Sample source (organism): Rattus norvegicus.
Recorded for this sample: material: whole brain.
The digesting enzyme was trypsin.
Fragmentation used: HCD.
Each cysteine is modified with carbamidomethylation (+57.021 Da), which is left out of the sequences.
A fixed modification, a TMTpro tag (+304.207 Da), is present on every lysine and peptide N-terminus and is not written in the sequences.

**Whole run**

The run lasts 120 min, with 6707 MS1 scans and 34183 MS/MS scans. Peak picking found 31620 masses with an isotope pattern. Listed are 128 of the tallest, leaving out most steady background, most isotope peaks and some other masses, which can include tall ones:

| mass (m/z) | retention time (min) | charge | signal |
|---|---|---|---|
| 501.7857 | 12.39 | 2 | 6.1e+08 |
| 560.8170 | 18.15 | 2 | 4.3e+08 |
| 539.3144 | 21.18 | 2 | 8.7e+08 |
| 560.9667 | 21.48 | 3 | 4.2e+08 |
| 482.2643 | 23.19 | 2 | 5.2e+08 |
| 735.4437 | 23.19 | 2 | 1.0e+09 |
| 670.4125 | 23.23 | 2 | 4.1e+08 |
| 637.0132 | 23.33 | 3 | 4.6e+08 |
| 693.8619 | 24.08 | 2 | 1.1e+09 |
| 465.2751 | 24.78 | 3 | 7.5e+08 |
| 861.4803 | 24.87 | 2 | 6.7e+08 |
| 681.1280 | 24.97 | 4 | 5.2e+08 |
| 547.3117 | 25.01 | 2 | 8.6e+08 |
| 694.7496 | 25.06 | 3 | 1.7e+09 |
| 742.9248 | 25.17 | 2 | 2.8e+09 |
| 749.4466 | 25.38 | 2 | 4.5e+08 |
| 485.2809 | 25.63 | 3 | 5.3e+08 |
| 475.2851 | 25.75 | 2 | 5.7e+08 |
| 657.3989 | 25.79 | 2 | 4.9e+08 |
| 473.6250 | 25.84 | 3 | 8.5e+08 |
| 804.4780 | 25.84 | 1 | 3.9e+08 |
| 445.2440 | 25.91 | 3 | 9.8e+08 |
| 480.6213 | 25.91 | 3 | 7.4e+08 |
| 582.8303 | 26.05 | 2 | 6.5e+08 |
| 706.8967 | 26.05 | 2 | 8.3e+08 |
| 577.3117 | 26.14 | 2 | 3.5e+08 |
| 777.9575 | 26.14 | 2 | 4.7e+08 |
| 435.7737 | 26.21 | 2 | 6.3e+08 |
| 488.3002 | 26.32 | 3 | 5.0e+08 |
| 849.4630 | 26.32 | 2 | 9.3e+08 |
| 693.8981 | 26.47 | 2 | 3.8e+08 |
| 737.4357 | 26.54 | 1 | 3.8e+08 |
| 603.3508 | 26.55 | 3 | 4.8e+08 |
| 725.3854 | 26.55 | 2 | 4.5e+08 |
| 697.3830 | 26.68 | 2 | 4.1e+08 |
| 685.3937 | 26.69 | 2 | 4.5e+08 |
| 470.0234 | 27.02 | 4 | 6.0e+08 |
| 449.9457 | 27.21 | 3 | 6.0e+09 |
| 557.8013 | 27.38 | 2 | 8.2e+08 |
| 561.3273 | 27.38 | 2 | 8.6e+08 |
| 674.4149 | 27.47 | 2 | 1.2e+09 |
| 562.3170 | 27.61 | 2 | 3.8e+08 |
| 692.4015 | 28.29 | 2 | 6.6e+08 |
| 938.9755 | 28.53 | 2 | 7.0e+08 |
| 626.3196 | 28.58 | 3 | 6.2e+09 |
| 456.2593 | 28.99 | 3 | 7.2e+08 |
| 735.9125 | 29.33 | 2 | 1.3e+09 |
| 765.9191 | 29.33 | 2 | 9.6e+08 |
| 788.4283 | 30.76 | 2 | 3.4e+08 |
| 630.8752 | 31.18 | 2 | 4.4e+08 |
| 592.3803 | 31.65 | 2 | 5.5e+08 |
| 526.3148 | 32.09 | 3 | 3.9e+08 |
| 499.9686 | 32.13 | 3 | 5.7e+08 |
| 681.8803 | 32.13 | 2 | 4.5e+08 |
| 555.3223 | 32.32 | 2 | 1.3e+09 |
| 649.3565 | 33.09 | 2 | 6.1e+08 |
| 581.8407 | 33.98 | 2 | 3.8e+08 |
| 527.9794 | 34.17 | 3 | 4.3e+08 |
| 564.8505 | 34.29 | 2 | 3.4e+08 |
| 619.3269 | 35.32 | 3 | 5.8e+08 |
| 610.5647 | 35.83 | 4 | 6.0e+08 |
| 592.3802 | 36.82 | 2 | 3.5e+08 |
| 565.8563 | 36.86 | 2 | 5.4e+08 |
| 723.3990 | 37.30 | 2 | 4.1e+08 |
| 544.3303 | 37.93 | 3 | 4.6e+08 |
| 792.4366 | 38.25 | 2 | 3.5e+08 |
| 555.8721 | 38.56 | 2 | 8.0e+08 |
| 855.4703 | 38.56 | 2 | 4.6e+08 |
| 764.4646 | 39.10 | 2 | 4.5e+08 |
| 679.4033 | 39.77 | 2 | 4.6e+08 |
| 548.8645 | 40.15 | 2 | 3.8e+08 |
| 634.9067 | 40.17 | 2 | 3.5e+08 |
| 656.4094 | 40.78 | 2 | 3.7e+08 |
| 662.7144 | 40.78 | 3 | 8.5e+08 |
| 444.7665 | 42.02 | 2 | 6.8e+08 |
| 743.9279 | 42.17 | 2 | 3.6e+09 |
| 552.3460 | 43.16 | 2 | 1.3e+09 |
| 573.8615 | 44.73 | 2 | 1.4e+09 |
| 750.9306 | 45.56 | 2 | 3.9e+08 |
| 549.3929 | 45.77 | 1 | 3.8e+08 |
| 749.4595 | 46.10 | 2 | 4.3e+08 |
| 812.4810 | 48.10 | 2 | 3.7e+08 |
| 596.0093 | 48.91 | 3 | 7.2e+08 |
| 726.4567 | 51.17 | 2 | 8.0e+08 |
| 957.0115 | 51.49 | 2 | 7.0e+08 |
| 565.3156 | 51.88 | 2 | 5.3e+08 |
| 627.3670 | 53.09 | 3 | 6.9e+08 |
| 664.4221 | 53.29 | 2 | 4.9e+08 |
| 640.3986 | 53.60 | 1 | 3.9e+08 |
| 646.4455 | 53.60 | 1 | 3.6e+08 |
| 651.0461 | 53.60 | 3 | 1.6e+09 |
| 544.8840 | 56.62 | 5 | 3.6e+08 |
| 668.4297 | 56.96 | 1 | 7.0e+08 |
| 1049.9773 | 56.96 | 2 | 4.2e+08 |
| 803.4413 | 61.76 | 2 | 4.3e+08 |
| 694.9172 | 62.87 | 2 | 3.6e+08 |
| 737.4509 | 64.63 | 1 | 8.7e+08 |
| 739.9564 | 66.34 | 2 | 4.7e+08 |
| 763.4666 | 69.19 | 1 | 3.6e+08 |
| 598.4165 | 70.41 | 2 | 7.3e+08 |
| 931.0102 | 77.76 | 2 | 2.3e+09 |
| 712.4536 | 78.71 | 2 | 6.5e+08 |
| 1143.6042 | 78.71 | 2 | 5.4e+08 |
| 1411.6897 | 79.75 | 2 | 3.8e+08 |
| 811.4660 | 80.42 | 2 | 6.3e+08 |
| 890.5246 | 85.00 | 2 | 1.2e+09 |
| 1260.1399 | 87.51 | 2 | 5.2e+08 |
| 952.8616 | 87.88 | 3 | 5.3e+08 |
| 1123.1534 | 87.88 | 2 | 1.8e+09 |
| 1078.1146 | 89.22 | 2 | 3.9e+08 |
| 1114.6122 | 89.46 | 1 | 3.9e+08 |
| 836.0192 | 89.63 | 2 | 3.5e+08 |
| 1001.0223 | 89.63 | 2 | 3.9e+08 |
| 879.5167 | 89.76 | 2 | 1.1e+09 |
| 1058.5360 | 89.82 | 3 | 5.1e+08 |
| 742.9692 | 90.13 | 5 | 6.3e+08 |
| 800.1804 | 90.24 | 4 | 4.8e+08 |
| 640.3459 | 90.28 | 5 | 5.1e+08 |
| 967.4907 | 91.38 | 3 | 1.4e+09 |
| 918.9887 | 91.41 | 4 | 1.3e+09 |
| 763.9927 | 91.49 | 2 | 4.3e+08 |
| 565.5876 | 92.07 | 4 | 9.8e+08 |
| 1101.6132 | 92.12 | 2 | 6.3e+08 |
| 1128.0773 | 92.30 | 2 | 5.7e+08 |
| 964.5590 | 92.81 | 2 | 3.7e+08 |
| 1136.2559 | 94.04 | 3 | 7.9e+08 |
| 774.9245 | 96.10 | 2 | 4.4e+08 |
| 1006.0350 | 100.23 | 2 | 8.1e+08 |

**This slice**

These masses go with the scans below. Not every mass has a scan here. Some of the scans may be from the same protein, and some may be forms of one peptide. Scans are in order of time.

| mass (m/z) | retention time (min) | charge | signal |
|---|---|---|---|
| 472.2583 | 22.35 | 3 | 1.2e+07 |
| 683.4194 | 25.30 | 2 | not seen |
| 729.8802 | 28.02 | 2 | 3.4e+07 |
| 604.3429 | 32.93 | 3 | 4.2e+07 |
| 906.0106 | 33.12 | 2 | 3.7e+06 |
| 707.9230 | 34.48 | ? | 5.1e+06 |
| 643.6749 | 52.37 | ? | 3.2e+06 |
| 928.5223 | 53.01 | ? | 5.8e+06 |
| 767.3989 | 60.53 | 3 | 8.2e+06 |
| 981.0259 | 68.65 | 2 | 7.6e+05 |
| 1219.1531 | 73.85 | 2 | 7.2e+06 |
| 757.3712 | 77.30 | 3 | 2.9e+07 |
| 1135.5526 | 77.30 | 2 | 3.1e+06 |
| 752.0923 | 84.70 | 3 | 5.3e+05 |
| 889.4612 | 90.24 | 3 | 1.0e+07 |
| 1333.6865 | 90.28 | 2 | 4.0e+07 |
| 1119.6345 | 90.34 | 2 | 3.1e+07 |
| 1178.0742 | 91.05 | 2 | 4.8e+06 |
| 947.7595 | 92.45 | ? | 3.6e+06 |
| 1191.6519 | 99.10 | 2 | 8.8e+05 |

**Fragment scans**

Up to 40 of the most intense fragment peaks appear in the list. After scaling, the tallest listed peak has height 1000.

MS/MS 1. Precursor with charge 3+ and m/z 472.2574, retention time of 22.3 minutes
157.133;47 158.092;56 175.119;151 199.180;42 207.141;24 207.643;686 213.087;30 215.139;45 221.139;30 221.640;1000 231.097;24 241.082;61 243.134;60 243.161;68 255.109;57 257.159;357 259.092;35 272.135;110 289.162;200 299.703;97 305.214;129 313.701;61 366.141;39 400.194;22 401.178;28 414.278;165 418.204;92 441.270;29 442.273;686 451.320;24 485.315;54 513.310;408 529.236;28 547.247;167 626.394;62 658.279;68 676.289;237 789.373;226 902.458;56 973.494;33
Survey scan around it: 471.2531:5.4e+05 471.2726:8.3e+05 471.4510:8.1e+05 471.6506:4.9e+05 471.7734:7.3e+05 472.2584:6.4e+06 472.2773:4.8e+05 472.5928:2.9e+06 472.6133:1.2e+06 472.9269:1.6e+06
Peak labels: y1 +R = 175.119; y2 +N = 289.162; y3 +E = 418.204; y4 +E = 547.247; y5 +E = 676.289; y6 +L = 789.373; y7 +L = 902.458; y8 +A = 973.494; b1 +H = 442.273; b1++ = 221.640; b2 +A = 513.310; b2++ = 257.159; b3 +L = 626.394; b3++ = 313.701; y1-NH3 = 158.092; y2-NH3 = 272.135; y3-H2O = 400.194; y3-NH3 = 401.178; y4-H2O = 529.236; y5-H2O = 658.279; a1 = 414.278; a2 = 485.315; internal LE-CO = 215.139; internal EE-CO = 231.097; internal EE-H2O = 241.082; internal LE = 243.134; internal EE = 259.092; intact tag = 305.214
Interpretation: HALLEEENR (very strong)
Source protein: Plexin-B2 (Plxnb2, A6K7K6)

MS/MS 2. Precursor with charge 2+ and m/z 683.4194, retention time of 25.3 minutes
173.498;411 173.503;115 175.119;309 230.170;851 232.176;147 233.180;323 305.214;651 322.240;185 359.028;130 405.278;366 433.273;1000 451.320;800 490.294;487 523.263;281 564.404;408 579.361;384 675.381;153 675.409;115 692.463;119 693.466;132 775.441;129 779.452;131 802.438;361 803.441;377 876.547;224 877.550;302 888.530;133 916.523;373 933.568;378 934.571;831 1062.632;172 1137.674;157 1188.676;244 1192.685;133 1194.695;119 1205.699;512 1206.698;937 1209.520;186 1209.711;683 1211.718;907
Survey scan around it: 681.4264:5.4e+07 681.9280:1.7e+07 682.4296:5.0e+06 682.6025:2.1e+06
Peak labels: y1 +K = 451.320; y2 +L = 564.404; y3 +Q = 692.463; y5 +PS = 876.547; y6 +G = 933.568; b1 +Q = 433.273; b2 +G = 490.294; b5 +PSQ = 802.438; a1 = 405.278; intact tag = 305.214
Interpretation: QGPSQLK (very strong)
Source protein: WD repeat and FYVE domain-containing protein 3 (Wdfy3, A0A8I6A7K7)

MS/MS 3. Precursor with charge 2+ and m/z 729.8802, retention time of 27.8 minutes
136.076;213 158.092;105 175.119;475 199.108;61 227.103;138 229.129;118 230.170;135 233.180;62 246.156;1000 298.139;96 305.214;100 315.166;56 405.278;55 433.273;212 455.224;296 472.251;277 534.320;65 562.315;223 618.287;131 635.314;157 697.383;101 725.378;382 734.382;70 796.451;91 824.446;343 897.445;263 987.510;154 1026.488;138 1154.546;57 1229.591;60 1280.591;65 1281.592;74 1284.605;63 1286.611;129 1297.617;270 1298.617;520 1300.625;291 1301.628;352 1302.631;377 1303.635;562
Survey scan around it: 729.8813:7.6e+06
Peak labels: y1 +R = 175.119; y2 +A = 246.156; y4 +PE = 472.251; y5 +Y = 635.314; y6 +V = 734.382; y7 +Y = 897.445; y8 +E = 1026.488; b1 +Q = 433.273; b2 +E = 562.315; b3 +Y = 725.378; b4 +V = 824.446; b5 +Y = 987.510; y1-NH3 = 158.092; y2-NH3 = 229.129; y4-NH3 = 455.224; y5-NH3 = 618.287; a1 = 405.278; a2 = 534.320; a3 = 697.383; a4 = 796.451; internal PE-CO = 199.108; internal PE = 227.103; internal PEA = 298.139; imm Y = 136.076; intact tag = 305.214
Interpretation: QEYVYPEAR (very strong)
Source protein: Calcium uniporter protein (Mcu, A6K3V1)

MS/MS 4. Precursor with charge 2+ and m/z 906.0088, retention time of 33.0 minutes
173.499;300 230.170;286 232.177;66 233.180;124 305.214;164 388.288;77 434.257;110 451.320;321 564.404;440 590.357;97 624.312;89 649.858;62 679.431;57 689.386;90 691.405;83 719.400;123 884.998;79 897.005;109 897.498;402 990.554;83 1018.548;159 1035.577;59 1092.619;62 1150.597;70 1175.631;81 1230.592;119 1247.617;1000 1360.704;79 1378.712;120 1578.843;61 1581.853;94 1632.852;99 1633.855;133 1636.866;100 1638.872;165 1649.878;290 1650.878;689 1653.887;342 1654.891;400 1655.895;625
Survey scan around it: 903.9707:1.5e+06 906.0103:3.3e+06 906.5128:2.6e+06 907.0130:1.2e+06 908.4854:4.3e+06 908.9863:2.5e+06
Peak labels: y1 +K = 451.320; y2 +L = 564.404; y3 +D = 679.431; y7 = 1092.619; y9++ +RE = 689.386; b1 +E = 434.257; b2 +R = 590.357; b3 +E = 719.400; b6 +GLE = 1018.548; b8 +ND = 1247.617; b8++ = 624.312; b9 +L = 1360.704; b8-NH3 = 1230.592; a3 = 691.405; a6 = 990.554; precursor-H2O++ = 897.005; precursor-NH3++ = 897.498; intact tag = 305.214
Interpretation: EREGLENDLK (very strong)
Source protein: Programmed cell death 6-interacting protein (Pdcd6ip, Q9QZA2)

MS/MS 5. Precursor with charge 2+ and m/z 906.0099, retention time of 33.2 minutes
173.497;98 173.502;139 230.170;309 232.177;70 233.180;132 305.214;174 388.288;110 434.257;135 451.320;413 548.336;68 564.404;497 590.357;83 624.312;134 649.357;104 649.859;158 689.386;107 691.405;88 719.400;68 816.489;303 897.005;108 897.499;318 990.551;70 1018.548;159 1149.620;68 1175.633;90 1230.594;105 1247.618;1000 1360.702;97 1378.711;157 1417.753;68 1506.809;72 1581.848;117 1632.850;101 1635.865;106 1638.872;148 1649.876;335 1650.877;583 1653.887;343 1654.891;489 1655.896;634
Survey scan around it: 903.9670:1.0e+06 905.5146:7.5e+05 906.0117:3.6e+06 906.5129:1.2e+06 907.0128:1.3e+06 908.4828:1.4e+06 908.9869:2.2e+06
The same precursor as scan 4 and at about the same time. The peaks in common include scan 4's b3, b6, b8, b8++, b9, y1, y2 and y9++.
Peak labels: y1 +K = 451.320; y2 +L = 564.404; y9++ = 689.386; b1 +E = 434.257; b2 +R = 590.357; b3 +E = 719.400; b6 +GLE = 1018.548; b8 +ND = 1247.618; b8++ = 624.312; b9 +L = 1360.702; b8-NH3 = 1230.594; a3 = 691.405; a6 = 990.551; precursor-H2O++ = 897.005; precursor-NH3++ = 897.499; intact tag = 305.214
Interpretation: EREGLENDLK (very strong)
Source protein: Programmed cell death 6-interacting protein (Pdcd6ip, Q9QZA2)

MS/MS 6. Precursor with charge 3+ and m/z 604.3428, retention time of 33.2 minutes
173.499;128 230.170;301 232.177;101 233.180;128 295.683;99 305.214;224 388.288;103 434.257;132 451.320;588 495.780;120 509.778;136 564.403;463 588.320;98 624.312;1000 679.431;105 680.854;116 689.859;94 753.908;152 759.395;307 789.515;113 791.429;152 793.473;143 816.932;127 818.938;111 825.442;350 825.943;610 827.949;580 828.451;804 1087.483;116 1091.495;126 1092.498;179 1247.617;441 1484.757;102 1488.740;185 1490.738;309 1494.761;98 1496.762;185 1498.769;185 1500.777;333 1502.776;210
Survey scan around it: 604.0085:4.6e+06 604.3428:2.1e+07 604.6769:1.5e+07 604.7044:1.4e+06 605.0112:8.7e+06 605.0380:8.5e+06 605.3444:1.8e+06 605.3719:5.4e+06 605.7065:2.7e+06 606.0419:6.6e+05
The same neutral mass as scan 5, at another charge and at about the same time. Recurring here: that scan's b1, b8, b8++, y1 and y2.
Peak labels: y1 +K = 451.320; y2 +L = 564.403; y3 +D = 679.431; y4 +N = 793.473; b1 +E = 434.257; b2++ +R = 295.683; b6++ = 509.778; b8 +ND = 1247.617; b8++ = 624.312; b9++ +L = 680.854; b4-NH3 = 759.395; intact tag = 305.214
Interpretation: EREGLENDLK (very strong)
Source protein: Programmed cell death 6-interacting protein (Pdcd6ip, Q9QZA2)

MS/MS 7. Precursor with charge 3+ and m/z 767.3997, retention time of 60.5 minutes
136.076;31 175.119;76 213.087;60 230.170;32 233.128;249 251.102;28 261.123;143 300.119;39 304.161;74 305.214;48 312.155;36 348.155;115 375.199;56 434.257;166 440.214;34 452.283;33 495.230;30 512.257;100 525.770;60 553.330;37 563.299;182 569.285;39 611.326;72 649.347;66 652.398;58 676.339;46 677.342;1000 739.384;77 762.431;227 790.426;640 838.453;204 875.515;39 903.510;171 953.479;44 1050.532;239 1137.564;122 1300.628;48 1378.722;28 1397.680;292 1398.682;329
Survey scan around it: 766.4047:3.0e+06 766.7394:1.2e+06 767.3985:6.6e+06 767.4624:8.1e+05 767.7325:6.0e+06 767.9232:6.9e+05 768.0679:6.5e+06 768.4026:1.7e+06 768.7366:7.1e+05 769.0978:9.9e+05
Peak labels: y1 +R = 175.119; y2 +E = 304.161; y3 +A = 375.199; y4 +H = 512.257; y5 +V = 611.326; y6 +Q = 739.384; y7 +V = 838.453; y8 +D = 953.479; y9 +P = 1050.532; y9++ = 525.770; y10 +S = 1137.564; y10++ = 569.285; y11 +Y = 1300.628; y12 +P = 1397.680; b1 +E = 434.257; b2 +E = 563.299; b3 +N = 677.342; b4 +L = 790.426; b5 +I = 903.510; y4-NH3 = 495.230; a3 = 649.347; a4 = 762.431; a5 = 875.515; internal PD = 213.087; internal PY-CO = 233.128; internal YS = 251.102; internal PY = 261.123; internal SPD = 300.119; internal PDV = 312.155; internal PYS = 348.155; internal PDVQ = 440.214; internal PDVQVH = 676.339; imm Y = 136.076; intact tag = 305.214; y12 iso1 = 1398.682
Interpretation: EENLIPYSPDVQVHAER (very strong)
Source protein: ER membrane protein complex subunit 1 (Emc1, A0A8I5ZYA8)

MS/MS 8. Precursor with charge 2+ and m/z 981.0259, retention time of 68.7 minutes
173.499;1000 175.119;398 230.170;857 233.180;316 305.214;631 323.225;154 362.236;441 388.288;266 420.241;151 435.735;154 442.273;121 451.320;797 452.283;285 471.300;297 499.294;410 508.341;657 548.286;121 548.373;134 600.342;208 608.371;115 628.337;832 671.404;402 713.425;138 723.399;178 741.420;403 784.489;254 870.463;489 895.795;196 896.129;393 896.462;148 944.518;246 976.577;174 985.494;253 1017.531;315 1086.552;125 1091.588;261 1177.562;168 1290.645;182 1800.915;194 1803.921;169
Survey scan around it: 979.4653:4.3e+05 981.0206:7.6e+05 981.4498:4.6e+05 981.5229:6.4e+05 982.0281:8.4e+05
Peak labels: y1 +K = 451.320; y2 +G = 508.341; y3 +Y = 671.404; y4 +L = 784.489; y5 +C = 944.518; y6 +F = 1091.588; b1 +G = 362.236; b2 +H = 499.294; b3 +E = 628.337; b4 +L = 741.420; b5 +E = 870.463; b5++ = 435.735; b6 +F = 1017.531; b7 +C = 1177.562; b8 +L = 1290.645; a2 = 471.300; a3 = 600.342; a4 = 713.425; intact tag = 305.214
Interpretation: GHELEFCLYGK (very strong)
Source protein: Sortilin (Sort1, O54861)

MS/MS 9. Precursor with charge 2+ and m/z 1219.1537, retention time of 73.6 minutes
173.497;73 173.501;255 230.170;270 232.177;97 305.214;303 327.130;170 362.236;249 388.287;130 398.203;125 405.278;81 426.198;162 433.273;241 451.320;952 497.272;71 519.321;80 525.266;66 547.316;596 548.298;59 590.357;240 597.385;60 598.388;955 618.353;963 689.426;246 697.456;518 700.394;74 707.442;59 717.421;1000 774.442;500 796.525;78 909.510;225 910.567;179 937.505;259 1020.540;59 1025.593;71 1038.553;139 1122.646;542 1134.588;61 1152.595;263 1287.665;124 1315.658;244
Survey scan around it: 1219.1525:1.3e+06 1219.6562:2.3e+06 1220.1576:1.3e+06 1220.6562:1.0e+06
Peak labels: y1 +K = 451.320; y2 +F = 598.388; y3 +V = 697.456; y4 +V = 796.525; y5 +N = 910.567; y6 +D = 1025.593; y7 +P = 1122.646; b1 +G = 362.236; b2 +A = 433.273; b3 +N = 547.316; b4 +A = 618.353; b5 +V = 717.421; b6 +G = 774.442; b7 +Y = 937.505; b8 +T = 1038.553; b9 +N = 1152.595; b10 +Y = 1315.658; b8-H2O = 1020.540; b9-H2O = 1134.588; a2 = 405.278; a3 = 519.321; a4 = 590.357; a5 = 689.426; a7 = 909.510; a10 = 1287.665; internal PDN = 327.130; internal PDNV = 426.198; internal PDNVV = 525.266; intact tag = 305.214
Interpretation: GANAVGYTNYPDNVVFK (very strong)
Source protein: Pyruvate carboxylase, mitochondrial (Pc, P52873)

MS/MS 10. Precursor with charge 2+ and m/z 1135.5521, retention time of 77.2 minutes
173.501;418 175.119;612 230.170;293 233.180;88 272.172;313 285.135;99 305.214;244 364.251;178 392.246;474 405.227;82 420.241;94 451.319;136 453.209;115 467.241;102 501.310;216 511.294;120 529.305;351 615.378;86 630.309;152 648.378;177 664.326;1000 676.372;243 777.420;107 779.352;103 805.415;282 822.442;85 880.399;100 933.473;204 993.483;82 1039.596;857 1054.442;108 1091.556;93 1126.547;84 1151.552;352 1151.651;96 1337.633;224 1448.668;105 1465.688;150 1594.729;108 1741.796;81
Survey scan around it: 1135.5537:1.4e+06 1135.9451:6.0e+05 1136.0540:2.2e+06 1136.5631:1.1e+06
Peak labels: y1 +R = 175.119; y3 +VM = 405.227; y5 +CV = 664.326; y6 +D = 779.352; y7 +T = 880.399; y8 +L = 993.483; y10 +GT = 1151.552; y11 +W = 1337.633; y12 +Q = 1465.688; y13 +E = 1594.729; y14 +F = 1741.796; b1 +S = 392.246; b2 +H = 529.305; b3 +F = 676.372; b4 +E = 805.415; b5 +Q = 933.473; y12-NH3 = 1448.668; b2-H2O = 511.294; b8-H2O++ = 630.309; a1 = 364.251; a2 = 501.310; a3 = 648.378; a4 = 777.420; precursor-H2O++ = 1126.547; internal HF = 285.135; intact tag = 305.214
Interpretation: SHFEQWGTLTDCVVMR (very strong)
Source protein: Heterogeneous nuclear ribonucleoprotein A1 (Hnrnpa1, P04256)

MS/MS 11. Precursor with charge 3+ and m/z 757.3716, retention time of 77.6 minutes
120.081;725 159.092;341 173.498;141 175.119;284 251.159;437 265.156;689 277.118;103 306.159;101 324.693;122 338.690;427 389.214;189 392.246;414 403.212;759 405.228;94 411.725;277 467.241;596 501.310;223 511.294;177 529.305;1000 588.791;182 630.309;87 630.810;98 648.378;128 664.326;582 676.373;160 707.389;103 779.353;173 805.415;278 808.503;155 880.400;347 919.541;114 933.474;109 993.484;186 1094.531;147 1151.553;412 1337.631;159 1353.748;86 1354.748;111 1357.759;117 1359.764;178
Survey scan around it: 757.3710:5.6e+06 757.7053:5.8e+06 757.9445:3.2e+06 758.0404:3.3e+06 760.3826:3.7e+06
Same neutral mass as scan 10, at another charge and at about the same time. Shared peaks include scan 10's y1, y3, y5, y6, y7, y8, y10 and y11.
Peak labels: y1 +R = 175.119; y2 +M = 306.159; y3 +V = 405.228; y5 +CV = 664.326; y6 +D = 779.353; y7 +T = 880.400; y8 +L = 993.484; y9 +T = 1094.531; y10 +G = 1151.553; y11 +W = 1337.631; b1 +S = 392.246; b2 +H = 529.305; b2++ = 265.156; b3 +F = 676.373; b3++ = 338.690; b4 +E = 805.415; b4++ = 403.212; b5 +Q = 933.474; b5++ = 467.241; b7++ +WG = 588.791; b2-H2O = 511.294; b8-H2O++ = 630.309; a2 = 501.310; a3 = 648.378; internal FE = 277.118; imm F = 120.081; imm W = 159.092; b8-H2O++ iso1 = 630.810
Interpretation: SHFEQWGTLTDCVVMR (very strong)
Source protein: Heterogeneous nuclear ribonucleoprotein A1 (Hnrnpa1, P04256)

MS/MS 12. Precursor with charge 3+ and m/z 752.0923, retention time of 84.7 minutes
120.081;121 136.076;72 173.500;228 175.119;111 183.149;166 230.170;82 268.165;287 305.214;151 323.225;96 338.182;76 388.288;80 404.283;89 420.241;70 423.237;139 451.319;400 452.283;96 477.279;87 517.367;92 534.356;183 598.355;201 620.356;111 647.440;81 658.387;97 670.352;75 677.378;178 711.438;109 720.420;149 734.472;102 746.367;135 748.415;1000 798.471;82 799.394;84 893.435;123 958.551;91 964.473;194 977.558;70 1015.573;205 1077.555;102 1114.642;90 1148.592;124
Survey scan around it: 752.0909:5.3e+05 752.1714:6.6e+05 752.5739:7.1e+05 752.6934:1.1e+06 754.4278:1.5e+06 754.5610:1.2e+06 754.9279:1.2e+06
Peak labels: y1 +K = 451.319; y2 +M(ox) = 598.355; y3 +L = 711.438; y4 +S = 798.471; b3 +SLD = 620.356; b4 +G = 677.378; b5 +A = 748.415; b7 +PI = 958.551; b8 +G = 1015.573; b9 +V = 1114.642; y2-CH4SO = 534.356; y3-CH4SO = 647.440; y4-CH4SO = 734.472; y6-CH4SO = 977.558; a5 = 720.420; internal PIG = 268.165; intact tag = 305.214
Interpretation: SLDGAPIGVVDQSLM(ox)K (very strong)
Source protein: Erythrocyte membrane protein band 4.1-like 2 (Epb41l2, A0A0G2K162)

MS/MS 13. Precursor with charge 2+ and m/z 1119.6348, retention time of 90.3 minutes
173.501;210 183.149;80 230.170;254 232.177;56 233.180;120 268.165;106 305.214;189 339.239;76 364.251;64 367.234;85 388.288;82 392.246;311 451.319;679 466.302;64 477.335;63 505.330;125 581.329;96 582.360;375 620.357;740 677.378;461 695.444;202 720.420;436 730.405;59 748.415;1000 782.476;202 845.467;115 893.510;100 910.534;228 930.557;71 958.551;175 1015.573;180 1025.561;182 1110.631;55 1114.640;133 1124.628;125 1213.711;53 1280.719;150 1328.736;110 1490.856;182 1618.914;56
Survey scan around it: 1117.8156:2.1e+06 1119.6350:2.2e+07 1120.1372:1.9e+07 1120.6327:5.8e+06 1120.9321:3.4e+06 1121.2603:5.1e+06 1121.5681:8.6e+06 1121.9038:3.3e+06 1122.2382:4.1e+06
Against scan 12, this peptide measures about 16.00 Da lighter. Shared peaks include that scan's b3, b4, b5, b7, b8, b9 and y1. Shifted by that mass: that scan's y2 to 582.360, y3 to 695.444, y4 to 782.476.
Peak labels: y1 +K = 451.319; y2 +M = 582.360; y3 +L = 695.444; y4 +S = 782.476; y5 +Q = 910.534; y6 +D = 1025.561; y7 +V = 1124.628; y9 +GV = 1280.719; y11 +PI = 1490.856; y13 +GA = 1618.914; b1 +S = 392.246; b2 +L = 505.330; b3 +D = 620.357; b4 +G = 677.378; b5 +A = 748.415; b6 +P = 845.467; b7 +I = 958.551; b8 +G = 1015.573; b9 +V = 1114.640; b10 +V = 1213.711; b11 +D = 1328.736; y5-NH3 = 893.510; b5-H2O = 730.405; a1 = 364.251; a2 = 477.335; a5 = 720.420; a7 = 930.557; precursor-H2O++ = 1110.631; internal PIG = 268.165; internal PIGV = 367.234; internal PIGVV = 466.302; internal PIGVVD = 581.329; intact tag = 305.214
Interpretation: SLDGAPIGVVDQSLMK (very strong)
Source protein: Erythrocyte membrane protein band 4.1-like 2 (Epb41l2, A0A0G2K162)

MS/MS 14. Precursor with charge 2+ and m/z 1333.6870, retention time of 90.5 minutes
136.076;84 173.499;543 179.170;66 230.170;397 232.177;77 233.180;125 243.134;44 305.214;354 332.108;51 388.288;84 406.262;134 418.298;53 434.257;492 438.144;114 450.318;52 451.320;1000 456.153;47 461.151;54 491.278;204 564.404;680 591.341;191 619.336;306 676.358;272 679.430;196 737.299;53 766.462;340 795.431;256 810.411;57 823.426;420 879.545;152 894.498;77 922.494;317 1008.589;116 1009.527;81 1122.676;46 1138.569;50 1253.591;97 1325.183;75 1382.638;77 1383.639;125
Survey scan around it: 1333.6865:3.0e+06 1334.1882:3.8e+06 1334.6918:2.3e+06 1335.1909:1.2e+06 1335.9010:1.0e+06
Peak labels: y1 +K = 451.320; y2 +I = 564.404; y3 +D = 679.430; y4 +S = 766.462; y5 +I = 879.545; y6 +E = 1008.589; b1 +E = 434.257; b2 +G = 491.278; b3 +Q = 619.336; b4 +G = 676.358; b5 +F = 823.426; b6 +V = 922.494; b7 +S = 1009.527; b8 +E = 1138.569; b9 +D = 1253.591; b10 +E = 1382.638; a1 = 406.262; a3 = 591.341; a5 = 795.431; a6 = 894.498; precursor-NH3++ = 1325.183; internal LE = 243.134; internal SED = 332.108; internal SEDE = 461.151; imm Y = 136.076; intact tag = 305.214; b10 iso1 = 1383.639
Interpretation: EGQGFVSEDEYLEISDIK (very strong)
Source protein: Opioid-binding protein/cell adhesion molecule (Opcml, P32736)

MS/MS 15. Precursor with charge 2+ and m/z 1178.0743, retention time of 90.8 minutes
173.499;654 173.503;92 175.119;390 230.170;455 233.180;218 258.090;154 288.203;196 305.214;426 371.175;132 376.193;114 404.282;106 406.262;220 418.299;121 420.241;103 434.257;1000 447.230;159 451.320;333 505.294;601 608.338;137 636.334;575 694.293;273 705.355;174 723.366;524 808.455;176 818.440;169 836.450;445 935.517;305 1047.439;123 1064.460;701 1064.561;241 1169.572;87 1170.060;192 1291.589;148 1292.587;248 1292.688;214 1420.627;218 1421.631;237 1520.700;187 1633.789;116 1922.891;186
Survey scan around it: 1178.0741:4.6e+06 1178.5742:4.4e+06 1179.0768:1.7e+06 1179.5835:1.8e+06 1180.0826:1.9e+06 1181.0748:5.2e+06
Peak labels: y1 +R = 175.119; y3 +SN = 376.193; y4 +A = 447.230; y6 +SC = 694.293; y9 +PCI = 1064.460; y11 +NL = 1291.589; y12 +E = 1420.627; b1 +E = 434.257; b2 +A = 505.294; b3 +M = 636.334; b4 +S = 723.366; b5 +L = 836.450; b6 +V = 935.517; b7 +E = 1064.561; y9-NH3 = 1047.439; b4-H2O = 705.355; b5-H2O = 818.440; a1 = 406.262; a3 = 608.338; a5 = 808.455; internal PC = 258.090; internal LPC = 371.175; intact tag = 305.214; y12 iso1 = 1421.631
Interpretation: EAMSLVENLPCISCASNR (very strong)
Source protein: Plexin-B2 (Plxnb2, A6K7K6)

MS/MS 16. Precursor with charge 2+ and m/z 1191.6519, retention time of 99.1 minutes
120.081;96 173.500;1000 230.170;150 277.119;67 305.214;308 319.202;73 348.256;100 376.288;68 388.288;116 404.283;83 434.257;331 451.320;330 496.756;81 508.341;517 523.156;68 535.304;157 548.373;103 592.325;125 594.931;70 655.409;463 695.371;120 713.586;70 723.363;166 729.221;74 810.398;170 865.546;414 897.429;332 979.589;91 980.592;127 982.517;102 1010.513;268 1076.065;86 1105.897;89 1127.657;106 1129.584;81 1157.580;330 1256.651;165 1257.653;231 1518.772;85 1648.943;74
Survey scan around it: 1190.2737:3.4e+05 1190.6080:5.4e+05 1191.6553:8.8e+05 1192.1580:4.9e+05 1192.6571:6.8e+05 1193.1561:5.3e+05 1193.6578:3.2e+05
Peak labels: y1 +K = 451.320; y2 +G = 508.341; y3 +F = 655.409; y5 +PI = 865.546; y6 +N = 979.589; b1 +E = 434.257; b2 +T = 535.304; b3 +G = 592.325; b4 +M = 723.363; b5 +S = 810.398; b6 +S = 897.429; b7 +L = 1010.513; b8 +F = 1157.580; b9 +V = 1256.651; a4 = 695.371; a7 = 982.517; a8 = 1129.584; imm F = 120.081; intact tag = 305.214; b9 iso1 = 1257.653
Interpretation: ETGMSSLFVFNPIFGK (very strong)
Source protein: ER membrane protein complex subunit 1 (Emc1, A0A8I5ZYA8)

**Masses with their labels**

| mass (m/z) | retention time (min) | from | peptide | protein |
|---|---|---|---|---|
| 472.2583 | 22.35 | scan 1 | HALLEEENR | Plxnb2 |
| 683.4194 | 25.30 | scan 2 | QGPSQLK | Wdfy3 |
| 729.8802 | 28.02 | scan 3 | QEYVYPEAR | Mcu |
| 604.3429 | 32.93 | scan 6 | EREGLENDLK | Pdcd6ip |
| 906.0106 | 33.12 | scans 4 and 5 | EREGLENDLK | Pdcd6ip |
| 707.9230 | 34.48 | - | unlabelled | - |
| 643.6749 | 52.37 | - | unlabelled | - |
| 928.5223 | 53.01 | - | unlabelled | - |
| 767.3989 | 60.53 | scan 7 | EENLIPYSPDVQVHAER | Emc1 |
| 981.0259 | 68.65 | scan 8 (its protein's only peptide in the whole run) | GHELEFCLYGK | Sort1 (rests on one peptide) |
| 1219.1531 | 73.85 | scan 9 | GANAVGYTNYPDNVVFK | Pc |
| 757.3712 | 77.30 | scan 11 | SHFEQWGTLTDCVVMR | Hnrnpa1 |
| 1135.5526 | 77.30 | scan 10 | SHFEQWGTLTDCVVMR | Hnrnpa1 |
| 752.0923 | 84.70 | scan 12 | SLDGAPIGVVDQSLM(ox)K | Epb41l2 |
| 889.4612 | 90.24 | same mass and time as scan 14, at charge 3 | EGQGFVSEDEYLEISDIK | Opcml |
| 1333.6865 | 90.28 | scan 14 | EGQGFVSEDEYLEISDIK | Opcml |
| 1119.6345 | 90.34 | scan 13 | SLDGAPIGVVDQSLMK | Epb41l2 |
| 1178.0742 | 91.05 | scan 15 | EAMSLVENLPCISCASNR | Plxnb2 |
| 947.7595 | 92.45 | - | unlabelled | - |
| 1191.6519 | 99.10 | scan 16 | ETGMSSLFVFNPIFGK | Emc1 |

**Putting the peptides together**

- Scans 1 and 15: 2 peptides of Plexin-B2 (Plxnb2, A6K7K6). These scans cover residues 619-636 and 1582-1590 of its 1841 residues.
- Scans 7 and 16: 2 peptides of ER membrane protein complex subunit 1 (Emc1, A0A8I5ZYA8). These scans cover residues 598-613 and 895-911 of its 996 residues.